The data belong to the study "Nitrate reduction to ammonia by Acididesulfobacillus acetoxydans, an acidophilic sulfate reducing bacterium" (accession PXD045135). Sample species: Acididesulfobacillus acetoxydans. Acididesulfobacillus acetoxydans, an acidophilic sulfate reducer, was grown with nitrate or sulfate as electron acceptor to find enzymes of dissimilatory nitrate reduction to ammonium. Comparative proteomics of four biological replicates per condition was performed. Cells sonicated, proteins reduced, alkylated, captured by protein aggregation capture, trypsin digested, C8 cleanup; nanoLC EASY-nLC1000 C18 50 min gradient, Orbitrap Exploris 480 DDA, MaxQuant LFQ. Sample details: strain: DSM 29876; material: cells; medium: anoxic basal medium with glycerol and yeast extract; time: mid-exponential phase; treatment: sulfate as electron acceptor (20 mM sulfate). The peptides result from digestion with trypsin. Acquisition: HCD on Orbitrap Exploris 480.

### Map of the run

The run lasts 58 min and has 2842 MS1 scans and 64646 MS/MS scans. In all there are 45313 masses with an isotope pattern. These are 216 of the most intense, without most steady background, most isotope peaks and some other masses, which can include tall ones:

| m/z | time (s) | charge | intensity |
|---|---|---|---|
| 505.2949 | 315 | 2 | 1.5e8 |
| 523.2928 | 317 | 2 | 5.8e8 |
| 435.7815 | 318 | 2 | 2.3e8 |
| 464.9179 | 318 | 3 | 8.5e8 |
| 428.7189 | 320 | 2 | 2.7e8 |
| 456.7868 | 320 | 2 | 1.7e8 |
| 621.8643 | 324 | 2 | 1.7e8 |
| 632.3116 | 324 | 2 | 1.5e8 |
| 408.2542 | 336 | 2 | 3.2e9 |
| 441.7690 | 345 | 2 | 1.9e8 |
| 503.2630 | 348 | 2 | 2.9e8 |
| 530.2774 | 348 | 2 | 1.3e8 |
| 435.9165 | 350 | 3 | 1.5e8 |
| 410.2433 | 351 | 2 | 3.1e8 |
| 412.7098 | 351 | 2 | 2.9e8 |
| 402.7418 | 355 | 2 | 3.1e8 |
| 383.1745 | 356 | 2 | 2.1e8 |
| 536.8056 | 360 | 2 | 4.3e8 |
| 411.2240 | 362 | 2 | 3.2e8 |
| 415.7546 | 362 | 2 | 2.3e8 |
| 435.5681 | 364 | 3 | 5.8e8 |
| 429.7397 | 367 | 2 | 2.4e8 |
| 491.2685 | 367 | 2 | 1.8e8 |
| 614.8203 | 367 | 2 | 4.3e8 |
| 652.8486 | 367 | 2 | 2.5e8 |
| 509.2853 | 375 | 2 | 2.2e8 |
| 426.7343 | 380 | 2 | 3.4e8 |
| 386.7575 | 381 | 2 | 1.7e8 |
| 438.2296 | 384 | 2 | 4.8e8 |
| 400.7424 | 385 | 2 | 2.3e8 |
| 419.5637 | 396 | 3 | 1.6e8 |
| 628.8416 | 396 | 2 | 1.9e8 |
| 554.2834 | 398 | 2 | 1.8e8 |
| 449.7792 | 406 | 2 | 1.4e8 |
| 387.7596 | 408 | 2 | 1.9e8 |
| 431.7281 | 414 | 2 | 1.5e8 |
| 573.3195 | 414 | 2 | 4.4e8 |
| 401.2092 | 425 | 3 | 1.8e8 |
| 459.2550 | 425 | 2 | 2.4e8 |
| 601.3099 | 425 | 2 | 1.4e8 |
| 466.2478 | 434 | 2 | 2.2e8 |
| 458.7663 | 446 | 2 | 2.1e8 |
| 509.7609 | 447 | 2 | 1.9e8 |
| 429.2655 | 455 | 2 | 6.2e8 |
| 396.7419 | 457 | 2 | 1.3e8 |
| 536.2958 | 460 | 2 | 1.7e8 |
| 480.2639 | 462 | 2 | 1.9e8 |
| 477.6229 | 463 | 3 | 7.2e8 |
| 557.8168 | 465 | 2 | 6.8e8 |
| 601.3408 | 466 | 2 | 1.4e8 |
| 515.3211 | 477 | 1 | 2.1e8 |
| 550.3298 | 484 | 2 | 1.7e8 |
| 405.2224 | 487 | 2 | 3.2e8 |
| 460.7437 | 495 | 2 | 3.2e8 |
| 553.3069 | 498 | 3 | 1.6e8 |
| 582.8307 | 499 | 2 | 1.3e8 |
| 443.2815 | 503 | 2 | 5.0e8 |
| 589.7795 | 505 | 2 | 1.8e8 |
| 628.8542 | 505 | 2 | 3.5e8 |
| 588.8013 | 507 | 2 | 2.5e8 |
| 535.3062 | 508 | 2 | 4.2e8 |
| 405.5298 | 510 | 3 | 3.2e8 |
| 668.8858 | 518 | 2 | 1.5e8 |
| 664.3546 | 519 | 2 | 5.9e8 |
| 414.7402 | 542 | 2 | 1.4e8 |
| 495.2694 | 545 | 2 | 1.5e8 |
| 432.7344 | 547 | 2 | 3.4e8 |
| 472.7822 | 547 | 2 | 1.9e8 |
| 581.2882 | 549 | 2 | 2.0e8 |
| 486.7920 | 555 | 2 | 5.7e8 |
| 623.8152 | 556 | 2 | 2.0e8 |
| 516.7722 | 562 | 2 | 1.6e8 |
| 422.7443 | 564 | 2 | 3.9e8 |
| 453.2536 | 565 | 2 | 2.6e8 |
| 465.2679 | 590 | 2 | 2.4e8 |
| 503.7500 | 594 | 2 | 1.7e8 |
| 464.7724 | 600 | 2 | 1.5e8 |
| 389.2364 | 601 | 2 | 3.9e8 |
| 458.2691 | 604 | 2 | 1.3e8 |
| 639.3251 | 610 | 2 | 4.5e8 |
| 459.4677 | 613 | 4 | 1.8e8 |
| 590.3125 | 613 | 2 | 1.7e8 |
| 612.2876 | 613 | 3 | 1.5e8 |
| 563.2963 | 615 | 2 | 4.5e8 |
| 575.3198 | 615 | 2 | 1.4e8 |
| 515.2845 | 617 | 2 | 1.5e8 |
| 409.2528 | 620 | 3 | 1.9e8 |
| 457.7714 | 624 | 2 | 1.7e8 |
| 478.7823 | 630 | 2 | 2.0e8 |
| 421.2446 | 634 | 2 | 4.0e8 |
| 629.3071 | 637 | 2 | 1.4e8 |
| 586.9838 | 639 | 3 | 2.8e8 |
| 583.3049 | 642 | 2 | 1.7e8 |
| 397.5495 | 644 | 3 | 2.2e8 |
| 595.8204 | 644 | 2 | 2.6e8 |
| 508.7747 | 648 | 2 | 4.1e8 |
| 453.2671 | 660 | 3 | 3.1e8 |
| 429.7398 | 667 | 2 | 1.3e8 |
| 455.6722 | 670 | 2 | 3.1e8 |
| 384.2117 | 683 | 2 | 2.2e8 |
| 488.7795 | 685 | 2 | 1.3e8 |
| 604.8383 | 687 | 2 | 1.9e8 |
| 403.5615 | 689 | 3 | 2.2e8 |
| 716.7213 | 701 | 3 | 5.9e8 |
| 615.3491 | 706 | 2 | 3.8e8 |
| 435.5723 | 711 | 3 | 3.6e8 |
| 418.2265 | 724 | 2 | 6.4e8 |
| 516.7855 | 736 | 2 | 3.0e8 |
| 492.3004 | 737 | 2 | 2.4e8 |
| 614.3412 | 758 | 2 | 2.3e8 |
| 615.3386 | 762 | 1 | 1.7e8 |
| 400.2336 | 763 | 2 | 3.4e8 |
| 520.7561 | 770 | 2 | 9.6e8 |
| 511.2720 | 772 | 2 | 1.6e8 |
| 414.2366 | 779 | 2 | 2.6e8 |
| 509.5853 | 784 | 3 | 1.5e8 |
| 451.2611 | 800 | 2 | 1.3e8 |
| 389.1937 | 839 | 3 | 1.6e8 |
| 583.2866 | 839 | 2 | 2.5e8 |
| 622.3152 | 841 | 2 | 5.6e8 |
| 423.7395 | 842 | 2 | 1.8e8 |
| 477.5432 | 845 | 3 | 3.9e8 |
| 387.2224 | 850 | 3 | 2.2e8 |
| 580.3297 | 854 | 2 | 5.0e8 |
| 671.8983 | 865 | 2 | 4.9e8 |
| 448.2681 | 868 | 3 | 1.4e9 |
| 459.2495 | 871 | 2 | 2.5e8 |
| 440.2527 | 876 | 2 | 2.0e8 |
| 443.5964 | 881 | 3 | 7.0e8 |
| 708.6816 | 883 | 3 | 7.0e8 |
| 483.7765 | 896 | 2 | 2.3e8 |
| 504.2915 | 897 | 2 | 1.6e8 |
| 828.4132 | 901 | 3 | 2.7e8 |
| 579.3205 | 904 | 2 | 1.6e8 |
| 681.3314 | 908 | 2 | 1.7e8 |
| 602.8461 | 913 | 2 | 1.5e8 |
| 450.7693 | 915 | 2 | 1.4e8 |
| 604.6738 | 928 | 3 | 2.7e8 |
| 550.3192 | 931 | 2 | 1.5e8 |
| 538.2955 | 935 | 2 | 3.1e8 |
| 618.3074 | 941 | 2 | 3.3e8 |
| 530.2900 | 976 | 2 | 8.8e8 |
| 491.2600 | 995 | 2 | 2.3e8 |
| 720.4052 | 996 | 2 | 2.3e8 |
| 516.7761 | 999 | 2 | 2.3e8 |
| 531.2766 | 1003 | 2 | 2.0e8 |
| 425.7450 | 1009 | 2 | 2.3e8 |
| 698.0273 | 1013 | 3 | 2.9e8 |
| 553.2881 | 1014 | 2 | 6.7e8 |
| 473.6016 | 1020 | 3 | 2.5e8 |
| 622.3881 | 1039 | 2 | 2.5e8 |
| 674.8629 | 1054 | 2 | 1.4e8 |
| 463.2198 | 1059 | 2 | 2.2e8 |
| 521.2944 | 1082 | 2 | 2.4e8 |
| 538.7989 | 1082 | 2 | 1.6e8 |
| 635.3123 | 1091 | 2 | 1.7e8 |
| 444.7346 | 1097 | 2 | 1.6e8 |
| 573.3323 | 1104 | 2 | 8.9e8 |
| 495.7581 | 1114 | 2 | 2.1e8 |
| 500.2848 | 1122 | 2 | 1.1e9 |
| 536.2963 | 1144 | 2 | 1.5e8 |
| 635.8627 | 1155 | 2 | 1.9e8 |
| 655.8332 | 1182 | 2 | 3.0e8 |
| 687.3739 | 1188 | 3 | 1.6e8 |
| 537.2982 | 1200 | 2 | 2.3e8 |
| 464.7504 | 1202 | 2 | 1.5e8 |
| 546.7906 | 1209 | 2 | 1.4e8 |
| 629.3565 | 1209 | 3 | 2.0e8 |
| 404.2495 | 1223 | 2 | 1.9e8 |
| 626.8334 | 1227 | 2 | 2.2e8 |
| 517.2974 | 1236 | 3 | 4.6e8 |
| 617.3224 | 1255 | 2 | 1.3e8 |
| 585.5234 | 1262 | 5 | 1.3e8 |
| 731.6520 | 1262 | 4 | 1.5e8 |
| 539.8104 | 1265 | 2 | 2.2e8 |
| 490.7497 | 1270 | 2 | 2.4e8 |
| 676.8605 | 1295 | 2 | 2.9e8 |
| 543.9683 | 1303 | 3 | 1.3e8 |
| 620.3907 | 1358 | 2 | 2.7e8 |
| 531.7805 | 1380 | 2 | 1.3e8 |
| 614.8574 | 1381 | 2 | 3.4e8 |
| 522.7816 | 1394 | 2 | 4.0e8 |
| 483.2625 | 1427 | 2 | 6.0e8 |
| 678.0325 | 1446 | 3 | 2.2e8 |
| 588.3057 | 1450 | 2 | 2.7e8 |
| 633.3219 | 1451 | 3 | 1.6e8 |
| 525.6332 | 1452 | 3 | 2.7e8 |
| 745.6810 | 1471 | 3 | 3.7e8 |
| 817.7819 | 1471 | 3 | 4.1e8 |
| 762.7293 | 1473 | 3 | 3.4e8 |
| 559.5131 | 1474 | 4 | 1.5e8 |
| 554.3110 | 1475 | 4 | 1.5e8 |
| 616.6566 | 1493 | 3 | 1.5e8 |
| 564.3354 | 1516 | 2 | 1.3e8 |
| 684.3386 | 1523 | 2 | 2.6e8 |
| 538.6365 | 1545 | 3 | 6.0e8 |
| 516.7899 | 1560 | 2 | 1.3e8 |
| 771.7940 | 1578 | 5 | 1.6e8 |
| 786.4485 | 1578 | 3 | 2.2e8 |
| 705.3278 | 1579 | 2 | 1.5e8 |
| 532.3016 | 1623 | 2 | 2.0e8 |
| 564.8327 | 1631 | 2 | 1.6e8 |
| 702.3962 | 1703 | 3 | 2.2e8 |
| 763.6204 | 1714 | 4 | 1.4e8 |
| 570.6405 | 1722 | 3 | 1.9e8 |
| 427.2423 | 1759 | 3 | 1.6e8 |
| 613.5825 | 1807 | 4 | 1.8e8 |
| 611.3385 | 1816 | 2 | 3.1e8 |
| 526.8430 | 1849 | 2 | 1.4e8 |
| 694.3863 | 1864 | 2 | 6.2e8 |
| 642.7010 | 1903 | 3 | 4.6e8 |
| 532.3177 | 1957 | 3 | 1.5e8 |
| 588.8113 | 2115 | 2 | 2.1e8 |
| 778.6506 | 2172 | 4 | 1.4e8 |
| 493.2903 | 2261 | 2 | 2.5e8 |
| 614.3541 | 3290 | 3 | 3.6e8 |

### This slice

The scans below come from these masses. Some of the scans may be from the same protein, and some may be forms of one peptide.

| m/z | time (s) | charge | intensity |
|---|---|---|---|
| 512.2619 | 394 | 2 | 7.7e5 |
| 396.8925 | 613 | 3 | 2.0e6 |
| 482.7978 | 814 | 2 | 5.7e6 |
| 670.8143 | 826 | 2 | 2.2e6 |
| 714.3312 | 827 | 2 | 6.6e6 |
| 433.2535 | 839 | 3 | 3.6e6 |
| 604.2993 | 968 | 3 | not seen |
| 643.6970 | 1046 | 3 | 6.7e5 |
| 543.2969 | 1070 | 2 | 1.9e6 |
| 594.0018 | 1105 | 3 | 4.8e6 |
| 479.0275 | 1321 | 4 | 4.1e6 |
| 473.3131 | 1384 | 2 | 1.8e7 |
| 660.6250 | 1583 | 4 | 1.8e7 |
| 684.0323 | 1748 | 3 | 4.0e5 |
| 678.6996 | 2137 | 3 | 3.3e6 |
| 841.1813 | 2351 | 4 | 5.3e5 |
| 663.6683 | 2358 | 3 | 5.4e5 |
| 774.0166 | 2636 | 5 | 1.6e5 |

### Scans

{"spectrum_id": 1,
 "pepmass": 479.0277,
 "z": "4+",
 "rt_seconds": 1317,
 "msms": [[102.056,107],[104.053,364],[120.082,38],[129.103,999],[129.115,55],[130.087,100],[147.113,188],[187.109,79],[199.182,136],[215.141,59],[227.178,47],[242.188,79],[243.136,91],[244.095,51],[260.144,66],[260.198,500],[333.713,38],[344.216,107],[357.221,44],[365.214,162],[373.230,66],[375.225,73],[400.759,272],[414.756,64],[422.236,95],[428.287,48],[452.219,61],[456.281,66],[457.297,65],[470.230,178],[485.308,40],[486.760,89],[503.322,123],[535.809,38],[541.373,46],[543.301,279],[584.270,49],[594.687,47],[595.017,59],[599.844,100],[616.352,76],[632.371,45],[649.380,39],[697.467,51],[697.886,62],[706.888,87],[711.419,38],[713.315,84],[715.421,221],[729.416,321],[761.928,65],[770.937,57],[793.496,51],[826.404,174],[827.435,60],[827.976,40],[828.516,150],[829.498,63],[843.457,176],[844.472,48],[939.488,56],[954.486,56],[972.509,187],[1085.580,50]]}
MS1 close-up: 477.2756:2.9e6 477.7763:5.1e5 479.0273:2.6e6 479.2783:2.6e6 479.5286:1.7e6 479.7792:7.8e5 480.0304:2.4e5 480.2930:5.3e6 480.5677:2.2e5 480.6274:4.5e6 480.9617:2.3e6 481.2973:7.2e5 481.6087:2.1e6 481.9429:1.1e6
Labelled peaks: y1+ +K = 147.113 | y2+ +L = 260.198 | y3+ +D = 375.225 | y4+ +K = 503.322 | y5+ +E = 632.371 | y6+ +P = 729.416 | y6++ = 365.214 | y7+ +N = 843.457 | y7++ = 422.236 | y8+ +E = 972.509 | y8++ = 486.760 | y9+ +I = 1085.580 | y9++ = 543.301 | y10++ +I = 599.844 | y11++ +V = 649.380 | y12++ +D = 706.888 | y13++ +K = 770.937 | y15+++ +KI = 594.687 | b2+ +MK = 260.144 | b3+ +I = 373.230 | b5+ +KD = 616.352 | b6+ +V = 715.421 | b7+ +I = 828.516 | b7++ = 414.756 | b9++ +IE = 535.809 | b14++ = 827.435 | y1-H2O+ = 129.103 | y1-NH3+ = 130.087 | y2-H2O+ = 242.188 | y3-H2O+ = 357.221 | y4-H2O+ = 485.308 | y6-H2O+ = 711.419 | y8-H2O+ = 954.486 | y12-H2O++ = 697.886 | y13-H2O++ = 761.928 | II-CO internal = 199.182 | IE-CO internal = 215.141 | II internal = 227.178 | IE internal = 243.136 | EN internal = 244.095 | IKDV internal = 456.281 | PEKD internal = 470.230 | imm E = 102.056 | imm M = 104.053 | y15+++ iso1 = 595.017
Peptide: MKIKDVIIENPEKDLK
Match probability: 99%
Protein: Cytochrome-c3 hydrogenase, gamma subunit (DEACI_4123, A0A8S0X7G8)

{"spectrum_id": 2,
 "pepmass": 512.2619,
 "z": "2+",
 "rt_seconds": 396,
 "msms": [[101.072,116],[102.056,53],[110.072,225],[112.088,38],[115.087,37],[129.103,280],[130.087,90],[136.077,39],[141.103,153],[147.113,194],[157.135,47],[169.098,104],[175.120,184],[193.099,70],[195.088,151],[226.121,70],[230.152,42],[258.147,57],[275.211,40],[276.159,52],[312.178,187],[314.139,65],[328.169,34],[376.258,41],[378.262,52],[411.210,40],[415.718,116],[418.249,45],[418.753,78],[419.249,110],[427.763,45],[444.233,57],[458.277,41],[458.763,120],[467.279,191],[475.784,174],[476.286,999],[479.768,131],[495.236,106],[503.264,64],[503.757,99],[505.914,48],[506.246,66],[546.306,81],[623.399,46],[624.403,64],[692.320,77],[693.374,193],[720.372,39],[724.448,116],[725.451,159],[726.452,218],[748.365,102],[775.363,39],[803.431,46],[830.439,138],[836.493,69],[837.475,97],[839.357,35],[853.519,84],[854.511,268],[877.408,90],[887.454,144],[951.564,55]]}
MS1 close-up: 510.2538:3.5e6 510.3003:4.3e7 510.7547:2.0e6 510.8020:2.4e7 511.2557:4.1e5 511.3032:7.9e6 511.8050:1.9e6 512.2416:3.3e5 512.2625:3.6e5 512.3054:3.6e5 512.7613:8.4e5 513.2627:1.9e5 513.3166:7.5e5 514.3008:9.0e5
Labelled peaks: nothing assigned
Peptide: none found

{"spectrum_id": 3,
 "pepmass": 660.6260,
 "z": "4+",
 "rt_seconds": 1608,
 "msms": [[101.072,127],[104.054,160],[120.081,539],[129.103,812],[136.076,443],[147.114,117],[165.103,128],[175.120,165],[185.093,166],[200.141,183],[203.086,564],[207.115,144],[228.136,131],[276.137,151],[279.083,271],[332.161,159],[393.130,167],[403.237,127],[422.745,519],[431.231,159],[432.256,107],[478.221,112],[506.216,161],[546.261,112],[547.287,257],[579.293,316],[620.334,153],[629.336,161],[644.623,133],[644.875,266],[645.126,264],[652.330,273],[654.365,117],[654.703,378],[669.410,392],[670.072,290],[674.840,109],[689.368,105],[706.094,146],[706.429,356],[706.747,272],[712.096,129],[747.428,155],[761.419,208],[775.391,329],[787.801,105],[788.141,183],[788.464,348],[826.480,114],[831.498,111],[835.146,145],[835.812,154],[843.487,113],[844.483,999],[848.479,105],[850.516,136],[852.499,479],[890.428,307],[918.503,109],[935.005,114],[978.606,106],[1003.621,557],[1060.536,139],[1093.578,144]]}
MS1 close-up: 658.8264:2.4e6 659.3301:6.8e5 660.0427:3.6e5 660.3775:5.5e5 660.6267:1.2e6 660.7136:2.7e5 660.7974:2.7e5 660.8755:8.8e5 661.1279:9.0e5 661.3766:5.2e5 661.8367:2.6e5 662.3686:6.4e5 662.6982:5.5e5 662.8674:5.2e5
Labelled peaks: nothing assigned
Peptide: none found

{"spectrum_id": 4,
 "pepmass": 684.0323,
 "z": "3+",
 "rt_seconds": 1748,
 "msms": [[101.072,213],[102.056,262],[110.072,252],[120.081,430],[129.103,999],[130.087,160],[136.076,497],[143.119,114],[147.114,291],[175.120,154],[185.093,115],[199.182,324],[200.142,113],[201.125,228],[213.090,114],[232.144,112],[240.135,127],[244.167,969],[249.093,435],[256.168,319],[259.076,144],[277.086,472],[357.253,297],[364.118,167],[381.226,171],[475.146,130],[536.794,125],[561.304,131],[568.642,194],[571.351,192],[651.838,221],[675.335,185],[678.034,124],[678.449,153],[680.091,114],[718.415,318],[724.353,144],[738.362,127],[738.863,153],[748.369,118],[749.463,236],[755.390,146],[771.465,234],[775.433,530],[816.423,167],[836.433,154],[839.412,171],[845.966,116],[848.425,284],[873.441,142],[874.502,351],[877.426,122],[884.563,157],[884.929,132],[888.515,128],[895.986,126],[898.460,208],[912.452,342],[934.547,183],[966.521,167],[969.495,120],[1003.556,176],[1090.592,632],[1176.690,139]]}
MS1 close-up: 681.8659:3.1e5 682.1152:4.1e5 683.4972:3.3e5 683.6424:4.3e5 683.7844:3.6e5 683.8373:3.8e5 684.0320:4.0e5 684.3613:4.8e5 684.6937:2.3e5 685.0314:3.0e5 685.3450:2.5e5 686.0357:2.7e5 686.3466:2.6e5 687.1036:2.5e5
Labelled peaks: y1+ +K = 147.114 | y2+ +P = 244.167 | y3+ +H = 381.226 | y7+ = 749.463 | y9+ +NA = 934.547 | y11+ +LE = 1176.690 | y14++ +M[+15.9949]GE = 755.390 | y16++ +GE = 848.425 | b3+ +AAI = 256.168 | y1-H2O+ = 129.103 | y1-NH3+ = 130.087 | y16-CH4SO++ = 816.423 | y16-H2O++ = 839.412 | prec-H2O+++ = 678.034 | imm E = 102.056 | imm H = 110.072
Peptide: AAIVGEM[+15.9949]GELENAAAILHPK
Match probability: 90%
Protein: Amino acid synthesis, putative (DEACI_1469, A0A8S0XB63)
Likely co-fragmented peptide: M[+15.9949]ESEGVFDVLPK, 2+, precursor 683.84. Ions: b2+ = 277.086 | y3+ = 357.253 | b3+ = 364.118 | y5+ = 571.351 | y6+ = 718.415 | y8+ = 874.502 | y9+ = 1003.556

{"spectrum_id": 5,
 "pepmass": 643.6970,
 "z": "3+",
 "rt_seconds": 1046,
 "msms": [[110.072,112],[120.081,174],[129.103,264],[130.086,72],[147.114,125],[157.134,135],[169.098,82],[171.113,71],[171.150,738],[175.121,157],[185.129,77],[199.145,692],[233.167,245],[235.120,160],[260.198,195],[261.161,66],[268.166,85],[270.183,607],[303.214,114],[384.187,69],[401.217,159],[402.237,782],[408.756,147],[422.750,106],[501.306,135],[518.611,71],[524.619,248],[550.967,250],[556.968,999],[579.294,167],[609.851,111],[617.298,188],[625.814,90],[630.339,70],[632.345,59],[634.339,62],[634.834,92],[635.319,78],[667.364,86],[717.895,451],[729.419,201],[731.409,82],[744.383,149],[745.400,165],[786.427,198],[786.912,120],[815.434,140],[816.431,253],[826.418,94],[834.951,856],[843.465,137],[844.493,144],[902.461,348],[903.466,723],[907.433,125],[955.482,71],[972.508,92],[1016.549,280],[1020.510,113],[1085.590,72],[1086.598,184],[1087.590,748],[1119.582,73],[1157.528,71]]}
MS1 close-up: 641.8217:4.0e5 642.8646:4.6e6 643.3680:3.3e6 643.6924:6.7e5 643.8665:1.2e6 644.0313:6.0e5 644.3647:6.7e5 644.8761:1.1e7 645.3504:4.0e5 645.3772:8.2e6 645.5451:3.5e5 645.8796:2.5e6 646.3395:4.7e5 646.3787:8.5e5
Compared with scan 1, this peptide measures about 15.99 Da heavier. Recurring here: scan 1's y1+, y2+, y6+, y7+, y8+ and y9+. Shifted by that mass, divided by the ion's charge: scan 1's b5+ to 632.345, b6+ to 731.409, b7+ to 844.493, b7++ to 422.750.
Labelled peaks: y1+ +K = 147.114 | y2+ +L = 260.198 | y6+ = 729.419 | y7+ +N = 843.465 | y8+ +E = 972.508 | y9+ +I = 1085.590 | b5+ = 632.345 | b6+ +V = 731.409 | b7+ +I = 844.493 | b7++ = 422.750 | y1-H2O+ = 129.103 | y1-NH3+ = 130.086 | y7-NH3+ = 826.418 | y8-NH3+ = 955.482
Peptide: M[+15.9949]KIKDVIIENPEKDLK
Match probability: 90%
Protein: Cytochrome-c3 hydrogenase, gamma subunit (DEACI_4123, A0A8S0X7G8)
Likely co-fragmented peptide: VVALSANEVPSAK, 2+, precursor 642.87. Ions: b2+ = 199.145 | b3+ = 270.183 | y4+ = 402.237 | y5+ = 501.306 | y8+ = 815.434 | y9+ = 902.461

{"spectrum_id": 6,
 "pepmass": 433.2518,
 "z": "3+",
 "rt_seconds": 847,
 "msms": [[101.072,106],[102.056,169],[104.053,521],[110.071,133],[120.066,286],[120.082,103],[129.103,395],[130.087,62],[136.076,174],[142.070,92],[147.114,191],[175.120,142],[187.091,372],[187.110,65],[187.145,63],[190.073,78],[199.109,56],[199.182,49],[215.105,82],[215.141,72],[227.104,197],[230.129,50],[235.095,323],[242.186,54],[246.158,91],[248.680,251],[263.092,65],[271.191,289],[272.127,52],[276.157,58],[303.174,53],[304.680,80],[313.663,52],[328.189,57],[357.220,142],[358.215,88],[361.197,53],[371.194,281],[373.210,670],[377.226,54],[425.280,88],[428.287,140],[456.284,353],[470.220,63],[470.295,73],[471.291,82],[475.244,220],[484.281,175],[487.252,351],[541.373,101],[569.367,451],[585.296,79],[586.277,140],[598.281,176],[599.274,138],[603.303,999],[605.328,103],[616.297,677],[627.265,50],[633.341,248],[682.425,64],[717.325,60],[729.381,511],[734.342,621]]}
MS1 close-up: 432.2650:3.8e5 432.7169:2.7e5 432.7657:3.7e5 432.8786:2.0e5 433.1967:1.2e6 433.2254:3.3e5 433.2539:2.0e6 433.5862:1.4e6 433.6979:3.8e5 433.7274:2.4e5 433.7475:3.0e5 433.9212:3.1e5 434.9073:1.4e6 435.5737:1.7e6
Labelled peaks: y1+ +K = 147.114 | y2+ +E = 276.157 | y3+ +P = 373.210 | y3++ = 187.110 | y4+ +N = 487.252 | y5+ +E = 616.297 | y6+ +I = 729.381 | b2+ +IK = 242.186 | b4+ +DV = 456.284 | b5+ +I = 569.367 | y1-H2O+ = 129.103 | y1-NH3+ = 130.087 | y5-H2O+ = 598.281 | y5-NH3+ = 599.274 | a4+ = 428.287 | a5+ = 541.373 | DVI internal = 328.189 | imm E = 102.056
Peptide: IKDVIIENPEK
Match probability: 99%
Protein: Cytochrome-c3 hydrogenase, gamma subunit (DEACI_4123, A0A8S0X7G8)

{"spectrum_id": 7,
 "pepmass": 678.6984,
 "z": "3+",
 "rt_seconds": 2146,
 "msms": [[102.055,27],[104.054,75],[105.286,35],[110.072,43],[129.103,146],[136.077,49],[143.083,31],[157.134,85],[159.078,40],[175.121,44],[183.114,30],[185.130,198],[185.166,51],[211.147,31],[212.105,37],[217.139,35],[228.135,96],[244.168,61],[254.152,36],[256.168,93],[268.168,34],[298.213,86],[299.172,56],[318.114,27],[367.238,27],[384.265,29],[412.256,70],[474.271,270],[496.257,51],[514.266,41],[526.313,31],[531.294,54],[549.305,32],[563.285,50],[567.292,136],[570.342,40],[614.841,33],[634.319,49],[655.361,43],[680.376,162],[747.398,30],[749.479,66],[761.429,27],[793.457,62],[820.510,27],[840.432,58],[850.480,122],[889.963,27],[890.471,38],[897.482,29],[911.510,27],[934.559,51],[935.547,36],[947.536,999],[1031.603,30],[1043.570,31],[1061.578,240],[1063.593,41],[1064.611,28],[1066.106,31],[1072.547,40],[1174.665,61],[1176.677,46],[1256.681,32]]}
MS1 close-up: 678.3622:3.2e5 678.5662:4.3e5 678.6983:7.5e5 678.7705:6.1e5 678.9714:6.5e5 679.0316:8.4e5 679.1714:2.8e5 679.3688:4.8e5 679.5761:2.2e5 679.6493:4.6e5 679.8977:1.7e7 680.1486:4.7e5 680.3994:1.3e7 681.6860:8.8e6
Compared with scan 4, this peptide measures about 16.00 Da lighter. Recurring here: that scan's b3+, y2+, y7+, y9+ and y11+. Shifted by that mass, divided by the ion's charge: that scan's y14++ to 747.398, y16++ to 840.432.
Labelled peaks: y2+ +PK = 244.168 | y7+ = 749.479 | y8+ +A = 820.510 | y9+ +N = 934.559 | y10+ +E = 1063.593 | y11+ +L = 1176.677 | y14++ +MGE = 747.398 | y16++ +GE = 840.432 | y17++ +V = 889.963 | b2+ +AA = 143.083 | b3+ +I = 256.168 | b5+ +VG = 412.256 | y1-H2O+ = 129.103 | a5+ = 384.265 | imm E = 102.055 | imm M = 104.054 | imm H = 110.072 | y17++ iso1 = 890.471
Peptide: AAIVGEMGELENAAAILHPK
Match probability: 99%
Protein: Amino acid synthesis, putative (DEACI_1469, A0A8S0XB63)

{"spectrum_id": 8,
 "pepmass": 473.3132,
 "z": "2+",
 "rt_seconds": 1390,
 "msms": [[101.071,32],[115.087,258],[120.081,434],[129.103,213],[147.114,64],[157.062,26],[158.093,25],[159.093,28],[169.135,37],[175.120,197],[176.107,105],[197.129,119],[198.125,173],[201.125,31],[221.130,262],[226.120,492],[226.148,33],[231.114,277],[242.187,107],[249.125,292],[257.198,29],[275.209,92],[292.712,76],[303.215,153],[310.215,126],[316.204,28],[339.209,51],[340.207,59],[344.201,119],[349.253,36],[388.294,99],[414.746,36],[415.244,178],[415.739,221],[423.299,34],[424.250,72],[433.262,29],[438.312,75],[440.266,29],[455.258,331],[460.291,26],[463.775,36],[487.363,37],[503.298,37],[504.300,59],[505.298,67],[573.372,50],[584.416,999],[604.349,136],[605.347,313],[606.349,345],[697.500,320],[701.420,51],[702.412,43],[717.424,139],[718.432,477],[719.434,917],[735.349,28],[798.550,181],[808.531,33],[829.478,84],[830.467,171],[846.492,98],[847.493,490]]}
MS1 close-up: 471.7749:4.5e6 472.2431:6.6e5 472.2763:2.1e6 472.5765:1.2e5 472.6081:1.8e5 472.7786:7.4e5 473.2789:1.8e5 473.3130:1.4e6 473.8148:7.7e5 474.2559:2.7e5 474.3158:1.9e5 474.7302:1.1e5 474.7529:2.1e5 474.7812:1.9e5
Labelled peaks: y1+ +K = 147.114 | y2+ +K = 275.209 | y3+ +L = 388.294 | y4+ +V = 487.363 | y5+ +P = 584.416 | y5++ = 292.712 | y6+ +I = 697.500 | y6++ = 349.253 | y7+ +T = 798.550 | b2+ +FT = 249.125 | y1-H2O+ = 129.103 | y2-H2O+ = 257.198 | b2-H2O+ = 231.114 | b3-H2O+ = 344.201 | a2+ = 221.130 | IPV internal = 310.215 | IPVL internal = 423.299 | PVLK internal = 438.312 | imm F = 120.081
Peptide: FTIPVLKK
Match probability: 99%
Protein: Cytochrome-c3 hydrogenase, gamma subunit (DEACI_4123, A0A8S0X7G8)

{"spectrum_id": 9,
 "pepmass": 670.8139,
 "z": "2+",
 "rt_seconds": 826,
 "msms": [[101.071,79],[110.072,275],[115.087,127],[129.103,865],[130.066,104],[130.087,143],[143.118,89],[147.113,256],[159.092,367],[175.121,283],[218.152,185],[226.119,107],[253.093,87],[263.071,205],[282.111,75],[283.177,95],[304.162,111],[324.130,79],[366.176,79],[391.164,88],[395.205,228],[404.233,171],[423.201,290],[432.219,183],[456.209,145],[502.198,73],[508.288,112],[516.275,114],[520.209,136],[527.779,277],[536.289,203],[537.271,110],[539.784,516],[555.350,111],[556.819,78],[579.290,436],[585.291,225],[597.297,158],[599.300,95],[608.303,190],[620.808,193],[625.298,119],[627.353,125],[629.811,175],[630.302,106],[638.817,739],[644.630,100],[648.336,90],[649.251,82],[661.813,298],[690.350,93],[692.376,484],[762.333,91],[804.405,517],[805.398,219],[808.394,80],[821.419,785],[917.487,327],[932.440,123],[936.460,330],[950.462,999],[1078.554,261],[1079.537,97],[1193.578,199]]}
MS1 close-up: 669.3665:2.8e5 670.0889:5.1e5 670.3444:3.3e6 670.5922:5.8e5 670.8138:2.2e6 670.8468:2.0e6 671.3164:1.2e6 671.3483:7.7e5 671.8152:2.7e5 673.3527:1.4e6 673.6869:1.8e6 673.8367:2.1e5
Labelled peaks: y1+ +R = 175.121 | y2+ +E = 304.162 | y3+ +Q = 432.219 | y4+ +F = 579.290 | y5+ +L = 692.376 | y6+ +E = 821.419 | y7+ +E = 950.462 | y8+ +K = 1078.554 | y8++ = 539.784 | y9+ +D = 1193.578 | y9++ = 597.297 | b2+ +M[+15.9949]D = 263.071 | b3+ +K = 391.164 | b4+ +E = 520.209 | b5+ +E = 649.251 | b6+ +L = 762.333 | y6-NH3+ = 804.405 | y7-H2O+ = 932.440 | b4-CH4SO+ = 456.209 | b4-H2O+ = 502.198 | prec-CH4SO++ = 638.817 | prec-H2O++ = 661.813 | imm Q = 101.071
Peptide: M[+15.9949]DKEELFQER
Match probability: 99%
Protein: Uroporphyrinogen decarboxylase (DEACI_1430, A0A8S0XW31)

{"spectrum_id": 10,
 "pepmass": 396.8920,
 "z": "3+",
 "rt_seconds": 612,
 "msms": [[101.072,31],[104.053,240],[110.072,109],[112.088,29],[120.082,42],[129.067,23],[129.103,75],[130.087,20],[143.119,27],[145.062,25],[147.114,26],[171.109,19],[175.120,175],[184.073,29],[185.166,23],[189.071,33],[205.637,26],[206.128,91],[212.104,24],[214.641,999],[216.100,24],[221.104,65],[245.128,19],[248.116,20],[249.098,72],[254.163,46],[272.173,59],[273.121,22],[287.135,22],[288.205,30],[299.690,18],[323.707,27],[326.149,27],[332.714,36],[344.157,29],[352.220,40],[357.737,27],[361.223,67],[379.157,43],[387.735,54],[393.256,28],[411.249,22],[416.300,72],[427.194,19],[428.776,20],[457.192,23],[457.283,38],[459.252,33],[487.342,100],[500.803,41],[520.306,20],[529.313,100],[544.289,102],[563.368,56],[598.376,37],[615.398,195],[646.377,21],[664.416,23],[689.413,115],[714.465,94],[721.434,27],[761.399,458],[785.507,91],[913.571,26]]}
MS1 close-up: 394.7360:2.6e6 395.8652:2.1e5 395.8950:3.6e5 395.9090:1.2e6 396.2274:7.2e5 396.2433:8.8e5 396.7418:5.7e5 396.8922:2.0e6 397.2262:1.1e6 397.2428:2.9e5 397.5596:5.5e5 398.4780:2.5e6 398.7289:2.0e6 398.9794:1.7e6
Labelled peaks: y1+ +K = 147.114 | y3+ +LR = 416.300 | y4+ +A = 487.342 | y5+ +Q = 615.398 | y6+ +V = 714.465 | y6++ = 357.737 | y7+ +A = 785.507 | y7++ = 393.256 | y8++ +A = 428.776 | y9+ +G = 913.571 | y9++ = 457.283 | y10++ +S = 500.803 | y11++ +G = 529.313 | b2+ +MG = 189.071 | y1-H2O+ = 129.103 | y1-NH3+ = 130.087 | y5-NH3+ = 598.376 | y5-NH3++ = 299.690 | y11-H2O++ = 520.306 | b6-H2O+ = 457.192 | SGA internal = 216.100 | GSGA internal = 273.121 | SGAA internal = 287.135 | imm Q = 101.072 | imm M = 104.053 | imm R-NH3 = 112.088
Peptide: MGSGAAVQALRK
Match probability: 99%
Protein: HEAT repeat protein (DEACI_1546, A0A8S0VX56)

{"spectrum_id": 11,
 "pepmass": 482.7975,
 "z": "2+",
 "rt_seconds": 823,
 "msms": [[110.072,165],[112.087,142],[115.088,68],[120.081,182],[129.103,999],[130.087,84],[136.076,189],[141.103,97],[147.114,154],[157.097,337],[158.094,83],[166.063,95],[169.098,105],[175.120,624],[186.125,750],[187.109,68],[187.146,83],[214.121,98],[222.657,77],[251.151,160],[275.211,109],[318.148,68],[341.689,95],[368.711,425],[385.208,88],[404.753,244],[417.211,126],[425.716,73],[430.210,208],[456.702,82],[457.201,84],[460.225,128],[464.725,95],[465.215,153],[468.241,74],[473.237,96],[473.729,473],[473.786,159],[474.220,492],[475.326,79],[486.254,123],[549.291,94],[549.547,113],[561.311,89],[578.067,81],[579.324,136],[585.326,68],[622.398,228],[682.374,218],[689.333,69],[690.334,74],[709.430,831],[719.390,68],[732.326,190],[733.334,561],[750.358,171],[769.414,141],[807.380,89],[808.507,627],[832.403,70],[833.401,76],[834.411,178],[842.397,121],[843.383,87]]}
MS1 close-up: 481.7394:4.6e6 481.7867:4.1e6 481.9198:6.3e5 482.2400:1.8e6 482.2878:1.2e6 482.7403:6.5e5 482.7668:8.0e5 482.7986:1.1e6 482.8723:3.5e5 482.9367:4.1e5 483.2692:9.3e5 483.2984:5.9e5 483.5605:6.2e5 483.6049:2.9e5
Labelled peaks: y1+ +K = 147.114 | y2+ +K = 275.211 | y4+ +TV = 475.326 | y5+ +F = 622.398 | y6+ +S = 709.430 | y7+ +V = 808.507 | y7++ = 404.753 | b2+ +GV = 157.097 | y1-NH3+ = 130.087 | a2+ = 129.103 | prec-H2O++ = 473.786 | imm F = 120.081
Peptide: GVVSFTVKK
Match probability: 99%
Protein: Cytochrome-c3 hydrogenase, gamma subunit (DEACI_4123, A0A8S0X7G8)
Likely co-fragmented peptide: IHTGIGVSPVHMAK, 3+, precursor 482.94. Ions: b2+ = 251.151 | y4+ = 486.254 | y5+ = 585.326 | y6+ = 682.374 | y7+ = 769.414

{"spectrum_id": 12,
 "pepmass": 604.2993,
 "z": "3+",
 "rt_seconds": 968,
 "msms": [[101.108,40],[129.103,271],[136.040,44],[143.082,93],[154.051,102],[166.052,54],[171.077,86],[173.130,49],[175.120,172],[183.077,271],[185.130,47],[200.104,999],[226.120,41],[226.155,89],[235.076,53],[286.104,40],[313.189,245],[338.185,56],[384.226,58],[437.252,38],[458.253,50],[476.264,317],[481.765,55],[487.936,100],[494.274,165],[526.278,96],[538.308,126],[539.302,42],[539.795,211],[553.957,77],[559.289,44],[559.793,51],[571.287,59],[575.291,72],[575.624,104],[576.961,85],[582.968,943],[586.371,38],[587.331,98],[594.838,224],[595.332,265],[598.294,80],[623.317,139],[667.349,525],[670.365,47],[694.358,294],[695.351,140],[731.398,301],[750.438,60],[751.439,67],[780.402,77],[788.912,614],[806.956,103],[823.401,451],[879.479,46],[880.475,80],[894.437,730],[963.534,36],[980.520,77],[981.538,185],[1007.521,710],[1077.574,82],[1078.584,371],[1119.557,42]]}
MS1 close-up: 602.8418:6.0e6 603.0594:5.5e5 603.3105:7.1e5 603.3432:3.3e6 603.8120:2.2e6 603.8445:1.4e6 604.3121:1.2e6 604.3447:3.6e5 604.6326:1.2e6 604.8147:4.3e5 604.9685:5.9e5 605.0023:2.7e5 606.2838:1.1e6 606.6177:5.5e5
Labelled peaks: y1+ +R = 175.120 | y7++ = 481.765 | y8++ +L = 538.308 | y10++ +EE = 667.349 | y11++ +K = 731.398 | y11+++ = 487.936 | y12++ +D = 788.912 | y12+++ = 526.278 | y13+++ +M[+15.9949] = 575.291 | b2+ +SM[+15.9949] = 235.076 | y5-NH3+ = 670.365 | y12-NH3++ = 780.402 | b2-CH4SO+ = 171.077 | b3-CH4SO+ = 286.104 | prec-CH4SO+++ = 582.968 | prec-H2O+++ = 598.294 | imm K = 101.108 | y13+++ iso1 = 575.624
Peptide: SM[+15.9949]DKEELFQERLNR
Match probability: 90%
Protein: Uroporphyrinogen decarboxylase (DEACI_1430, A0A8S0XW31)
Likely co-fragmented peptide: AQLAEAEGVYR, 2+, precursor 603.81. Ions: b2+ = 200.104 | b3+ = 313.189 | y2+ = 338.185 | b4+ = 384.226 | y3+ = 437.252 | y4+ = 494.274 | y5+ = 623.317 | y6+ = 694.358 | y7+ = 823.401 | y8+ = 894.437 | y9+ = 1007.521

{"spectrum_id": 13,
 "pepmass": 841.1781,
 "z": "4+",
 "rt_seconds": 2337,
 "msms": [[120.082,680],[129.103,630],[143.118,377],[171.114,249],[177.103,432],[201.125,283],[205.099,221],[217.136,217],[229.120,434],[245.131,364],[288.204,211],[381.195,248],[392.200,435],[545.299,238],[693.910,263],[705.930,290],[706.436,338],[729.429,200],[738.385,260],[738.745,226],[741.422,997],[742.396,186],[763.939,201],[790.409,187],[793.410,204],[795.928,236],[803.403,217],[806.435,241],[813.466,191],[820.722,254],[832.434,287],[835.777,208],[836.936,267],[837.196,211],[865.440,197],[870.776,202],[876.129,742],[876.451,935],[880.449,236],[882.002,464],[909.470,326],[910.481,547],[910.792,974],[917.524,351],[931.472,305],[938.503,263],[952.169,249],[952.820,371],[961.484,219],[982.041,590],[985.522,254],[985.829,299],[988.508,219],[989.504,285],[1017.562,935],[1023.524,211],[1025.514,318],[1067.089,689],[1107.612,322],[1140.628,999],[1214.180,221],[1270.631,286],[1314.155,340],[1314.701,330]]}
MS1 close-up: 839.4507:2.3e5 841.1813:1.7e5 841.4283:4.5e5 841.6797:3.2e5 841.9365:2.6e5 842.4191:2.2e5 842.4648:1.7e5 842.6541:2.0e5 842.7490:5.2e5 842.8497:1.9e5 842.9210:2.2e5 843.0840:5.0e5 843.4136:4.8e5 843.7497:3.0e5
Labelled peaks: nothing assigned
Peptide: no peptide assigned

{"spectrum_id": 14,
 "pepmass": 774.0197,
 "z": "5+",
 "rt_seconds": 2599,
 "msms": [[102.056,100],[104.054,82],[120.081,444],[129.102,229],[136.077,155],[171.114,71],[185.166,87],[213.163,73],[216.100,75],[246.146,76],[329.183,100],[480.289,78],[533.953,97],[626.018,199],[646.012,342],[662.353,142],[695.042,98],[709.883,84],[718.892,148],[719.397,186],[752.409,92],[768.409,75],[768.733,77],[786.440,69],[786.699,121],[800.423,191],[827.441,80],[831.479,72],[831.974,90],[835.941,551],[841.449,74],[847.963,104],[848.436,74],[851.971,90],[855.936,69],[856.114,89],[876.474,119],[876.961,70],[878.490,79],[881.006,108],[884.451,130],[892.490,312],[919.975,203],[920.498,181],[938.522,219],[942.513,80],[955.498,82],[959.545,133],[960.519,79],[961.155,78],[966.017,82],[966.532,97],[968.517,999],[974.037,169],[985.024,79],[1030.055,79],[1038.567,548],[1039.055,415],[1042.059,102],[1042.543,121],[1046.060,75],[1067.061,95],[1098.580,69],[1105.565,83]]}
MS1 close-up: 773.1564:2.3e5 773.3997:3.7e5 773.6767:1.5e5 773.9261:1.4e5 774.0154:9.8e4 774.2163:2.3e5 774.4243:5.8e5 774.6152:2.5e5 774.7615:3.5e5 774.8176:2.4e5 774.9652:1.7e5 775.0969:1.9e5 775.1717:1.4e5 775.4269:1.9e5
Labelled peaks: nothing assigned
Peptide: unknown

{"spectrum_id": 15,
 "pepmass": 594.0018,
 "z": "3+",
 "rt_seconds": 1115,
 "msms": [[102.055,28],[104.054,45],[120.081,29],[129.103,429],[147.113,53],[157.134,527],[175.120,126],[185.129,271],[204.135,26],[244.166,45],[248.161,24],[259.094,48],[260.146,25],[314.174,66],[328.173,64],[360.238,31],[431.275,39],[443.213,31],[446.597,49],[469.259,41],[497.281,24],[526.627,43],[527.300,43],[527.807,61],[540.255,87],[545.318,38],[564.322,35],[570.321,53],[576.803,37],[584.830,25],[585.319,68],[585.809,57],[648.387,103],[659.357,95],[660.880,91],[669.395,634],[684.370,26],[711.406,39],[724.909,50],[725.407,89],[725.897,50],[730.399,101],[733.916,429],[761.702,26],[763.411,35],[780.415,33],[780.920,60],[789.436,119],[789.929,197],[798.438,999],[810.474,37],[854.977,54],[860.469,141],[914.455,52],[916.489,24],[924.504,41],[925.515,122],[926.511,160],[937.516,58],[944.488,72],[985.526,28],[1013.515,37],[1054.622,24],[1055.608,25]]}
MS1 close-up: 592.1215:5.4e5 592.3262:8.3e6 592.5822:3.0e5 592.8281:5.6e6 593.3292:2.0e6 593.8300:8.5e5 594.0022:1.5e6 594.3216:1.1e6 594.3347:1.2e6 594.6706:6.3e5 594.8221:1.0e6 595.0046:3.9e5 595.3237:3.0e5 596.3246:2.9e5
Labelled peaks: nothing assigned
Peptide: no confident match

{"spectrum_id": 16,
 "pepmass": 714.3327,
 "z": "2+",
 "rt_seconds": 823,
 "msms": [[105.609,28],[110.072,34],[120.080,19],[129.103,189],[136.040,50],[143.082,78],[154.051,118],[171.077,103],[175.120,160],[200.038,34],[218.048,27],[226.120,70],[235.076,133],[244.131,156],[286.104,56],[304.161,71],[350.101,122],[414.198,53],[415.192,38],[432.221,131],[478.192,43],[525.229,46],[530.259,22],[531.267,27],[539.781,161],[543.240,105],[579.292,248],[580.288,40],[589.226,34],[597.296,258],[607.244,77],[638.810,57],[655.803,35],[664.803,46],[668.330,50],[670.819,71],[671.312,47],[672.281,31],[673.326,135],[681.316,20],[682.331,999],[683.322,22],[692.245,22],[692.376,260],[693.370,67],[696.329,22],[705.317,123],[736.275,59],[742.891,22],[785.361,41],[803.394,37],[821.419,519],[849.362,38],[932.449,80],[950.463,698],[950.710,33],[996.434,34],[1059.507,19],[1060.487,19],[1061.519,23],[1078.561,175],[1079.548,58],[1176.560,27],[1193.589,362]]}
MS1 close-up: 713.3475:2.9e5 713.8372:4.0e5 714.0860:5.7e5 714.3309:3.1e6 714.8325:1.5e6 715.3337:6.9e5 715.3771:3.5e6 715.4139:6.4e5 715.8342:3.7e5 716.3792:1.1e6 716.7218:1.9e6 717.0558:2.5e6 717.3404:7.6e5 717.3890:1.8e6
Compared with scan 9, the neutral mass is about 87.04 Da heavier. The two peak together, so the shorter may have broken off the longer in the ion source. Shared peaks include that scan's y4+, y5+, y6+, y7+, y8+, y8++, y9+ and y9++. Shifted by that mass: that scan's b2+ to 350.101 (b3+ here), b3+ to 478.192 (b4+ here), b4+ to 607.244 (b5+ here), b5+ to 736.275 (b6+ here), b6+ to 849.362 (b7+ here).
Labelled peaks: y1+ +R = 175.120 | y2+ +E = 304.161 | y3+ +Q = 432.221 | y4+ +F = 579.292 | y5+ +L = 692.376 | y6+ +E = 821.419 | y7+ +E = 950.463 | y8+ +K = 1078.561 | y8++ = 539.781 | y9+ +D = 1193.589 | y9++ = 597.296 | y10++ +M[+15.9949] = 670.819 | b2+ +SM[+15.9949] = 235.076 | b3+ +D = 350.101 | b4+ +K = 478.192 | b5+ +E = 607.244 | b6+ +E = 736.275 | b7+ +L = 849.362 | b8+ +F = 996.434 | y3-NH3+ = 415.192 | y6-H2O+ = 803.394 | y7-H2O+ = 932.449 | y8-NH3+ = 1061.519 | y8-NH3++ = 531.267 | y9-NH3+ = 1176.560 | b2-CH4SO+ = 171.077 | b3-CH4SO+ = 286.104 | b4-CH4SO+ = 414.198 | b5-CH4SO+ = 543.240 | b5-H2O+ = 589.226 | b6-CH4SO+ = 672.281 | prec-CH4SO++ = 682.331 | prec-H2O++ = 705.317 | DK internal = 244.131 | imm F = 120.080
Peptide: SM[+15.9949]DKEELFQER
Match probability: 99%
Protein: Uroporphyrinogen decarboxylase (DEACI_1430, A0A8S0XW31)

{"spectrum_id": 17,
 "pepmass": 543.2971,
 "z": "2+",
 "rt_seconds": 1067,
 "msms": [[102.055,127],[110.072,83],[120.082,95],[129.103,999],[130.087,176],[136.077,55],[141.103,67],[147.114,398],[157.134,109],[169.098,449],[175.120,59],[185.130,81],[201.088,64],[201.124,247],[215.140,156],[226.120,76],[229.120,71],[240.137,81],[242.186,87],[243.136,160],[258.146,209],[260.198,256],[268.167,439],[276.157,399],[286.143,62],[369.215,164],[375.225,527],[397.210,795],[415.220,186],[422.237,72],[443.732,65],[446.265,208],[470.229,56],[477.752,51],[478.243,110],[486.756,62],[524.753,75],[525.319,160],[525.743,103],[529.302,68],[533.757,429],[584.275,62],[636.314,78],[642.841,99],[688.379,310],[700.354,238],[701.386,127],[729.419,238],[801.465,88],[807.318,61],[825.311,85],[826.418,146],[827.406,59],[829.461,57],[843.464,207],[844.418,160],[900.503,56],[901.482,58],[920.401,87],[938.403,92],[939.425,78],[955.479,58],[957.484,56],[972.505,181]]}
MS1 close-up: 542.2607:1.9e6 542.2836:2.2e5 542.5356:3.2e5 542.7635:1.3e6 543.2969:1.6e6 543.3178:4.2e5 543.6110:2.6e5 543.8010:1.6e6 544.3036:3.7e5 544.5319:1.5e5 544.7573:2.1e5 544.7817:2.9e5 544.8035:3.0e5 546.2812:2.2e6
Against scan 1, the neutral mass is about 827.50 Da lighter. Recurring here: scan 1's y1+, y2+, y3+, y6+, y7+, y7++, y8+ and y8++.
Labelled peaks: y1+ +K = 147.114 | y2+ +L = 260.198 | y3+ +D = 375.225 | y6+ +PEK = 729.419 | y7+ +N = 843.464 | y7++ = 422.237 | y8+ +E = 972.505 | y8++ = 486.756 | b2+ +IE = 243.136 | y1-H2O+ = 129.103 | y1-NH3+ = 130.087 | y2-H2O+ = 242.186 | y8-NH3+ = 955.479 | y8-H2O++ = 477.752 | y8-NH3++ = 478.243 | a2+ = 215.140 | PEKD internal = 470.229 | imm E = 102.055
Peptide: IENPEKDLK
Match probability: 99%
Protein: Cytochrome-c3 hydrogenase, gamma subunit (DEACI_4123, A0A8S0X7G8)

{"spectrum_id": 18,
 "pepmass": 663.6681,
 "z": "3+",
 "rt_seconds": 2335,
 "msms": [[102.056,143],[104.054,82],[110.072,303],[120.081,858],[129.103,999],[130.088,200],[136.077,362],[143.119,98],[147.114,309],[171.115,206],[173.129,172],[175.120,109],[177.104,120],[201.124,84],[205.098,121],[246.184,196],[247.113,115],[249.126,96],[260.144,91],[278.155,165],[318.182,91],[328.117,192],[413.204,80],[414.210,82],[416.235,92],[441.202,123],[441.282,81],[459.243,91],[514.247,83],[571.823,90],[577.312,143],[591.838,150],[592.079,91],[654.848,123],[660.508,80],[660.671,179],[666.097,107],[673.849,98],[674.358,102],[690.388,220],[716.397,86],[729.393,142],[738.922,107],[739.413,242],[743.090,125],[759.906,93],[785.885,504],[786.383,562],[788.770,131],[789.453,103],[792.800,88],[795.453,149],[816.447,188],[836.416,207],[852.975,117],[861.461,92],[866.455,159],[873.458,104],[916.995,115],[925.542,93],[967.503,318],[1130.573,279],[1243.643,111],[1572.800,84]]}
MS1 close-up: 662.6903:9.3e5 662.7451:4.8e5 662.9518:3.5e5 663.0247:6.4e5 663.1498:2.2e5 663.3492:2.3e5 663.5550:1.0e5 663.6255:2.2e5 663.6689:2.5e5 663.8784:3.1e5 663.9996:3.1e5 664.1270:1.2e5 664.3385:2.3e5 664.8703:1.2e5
Labelled peaks: y1+ +K = 147.114 | y2+ +M = 278.155 | y7+ = 866.455 | y8+ +T = 967.503 | y9+ +Y = 1130.573 | y10+ +I = 1243.643 | y13++ +PDD = 785.885 | y14++ +T = 836.416 | b2+ +IG = 171.115 | b3+ +F = 318.182 | y1-H2O+ = 129.103 | y1-NH3+ = 130.088 | y2-H2O+ = 260.144 | a2+ = 143.119 | PDD internal = 328.117 | PDDI internal = 441.202 | imm E = 102.056 | imm M = 104.054 | imm F = 120.081 | imm Y = 136.077 | y13++ iso1 = 786.383
Peptide: IGFTPDDIYTSLEMKMK
Match probability: 99%
Protein: Cytochrome-c3 hydrogenase, gamma subunit (DEACI_4123, A0A8S0X7G8)

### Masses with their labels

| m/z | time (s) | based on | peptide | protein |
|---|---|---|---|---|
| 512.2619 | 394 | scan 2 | unassigned | - |
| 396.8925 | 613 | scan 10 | MGSGAAVQALRK | HEAT repeat protein (A0A8S0VX56) |
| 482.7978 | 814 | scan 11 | GVVSFTVKK | Cytochrome-c3 hydrogenase, gamma subunit (A0A8S0X7G8) |
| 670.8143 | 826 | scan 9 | M[+15.9949]DKEELFQER | Uroporphyrinogen decarboxylase (A0A8S0XW31) |
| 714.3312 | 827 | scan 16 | SM[+15.9949]DKEELFQER | Uroporphyrinogen decarboxylase (A0A8S0XW31) |
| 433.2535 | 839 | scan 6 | IKDVIIENPEK | Cytochrome-c3 hydrogenase, gamma subunit (A0A8S0X7G8) |
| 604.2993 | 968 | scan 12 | SM[+15.9949]DKEELFQERLNR | Uroporphyrinogen decarboxylase (A0A8S0XW31) |
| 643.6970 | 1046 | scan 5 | M[+15.9949]KIKDVIIENPEKDLK | Cytochrome-c3 hydrogenase, gamma subunit (A0A8S0X7G8) |
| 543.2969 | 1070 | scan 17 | IENPEKDLK | Cytochrome-c3 hydrogenase, gamma subunit (A0A8S0X7G8) |
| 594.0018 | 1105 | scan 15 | unassigned | - |
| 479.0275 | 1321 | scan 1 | MKIKDVIIENPEKDLK | Cytochrome-c3 hydrogenase, gamma subunit (A0A8S0X7G8) |
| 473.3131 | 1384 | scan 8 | FTIPVLKK | Cytochrome-c3 hydrogenase, gamma subunit (A0A8S0X7G8) |
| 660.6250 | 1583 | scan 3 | unassigned | - |
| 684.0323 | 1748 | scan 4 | AAIVGEM[+15.9949]GELENAAAILHPK | Amino acid synthesis, putative (A0A8S0XB63) |
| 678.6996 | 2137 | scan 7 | AAIVGEMGELENAAAILHPK | Amino acid synthesis, putative (A0A8S0XB63) |
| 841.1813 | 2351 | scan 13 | unassigned | - |
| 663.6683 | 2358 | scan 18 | IGFTPDDIYTSLEMKMK | Cytochrome-c3 hydrogenase, gamma subunit (A0A8S0X7G8) |
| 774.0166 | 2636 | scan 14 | unassigned | - |

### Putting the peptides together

- Scans 1, 5, 6, 8, 11, 17 and 18: 6 peptides of Cytochrome-c3 hydrogenase, gamma subunit (DEACI_4123, A0A8S0X7G8). These scans cover residues 22-37, 82-90 and 232-256 of its 291 residues.
- Scans 9, 12 and 16: 3 peptides of Uroporphyrinogen decarboxylase (DEACI_1430, A0A8S0XW31). These scans cover residues 2-15 of its 391 residues.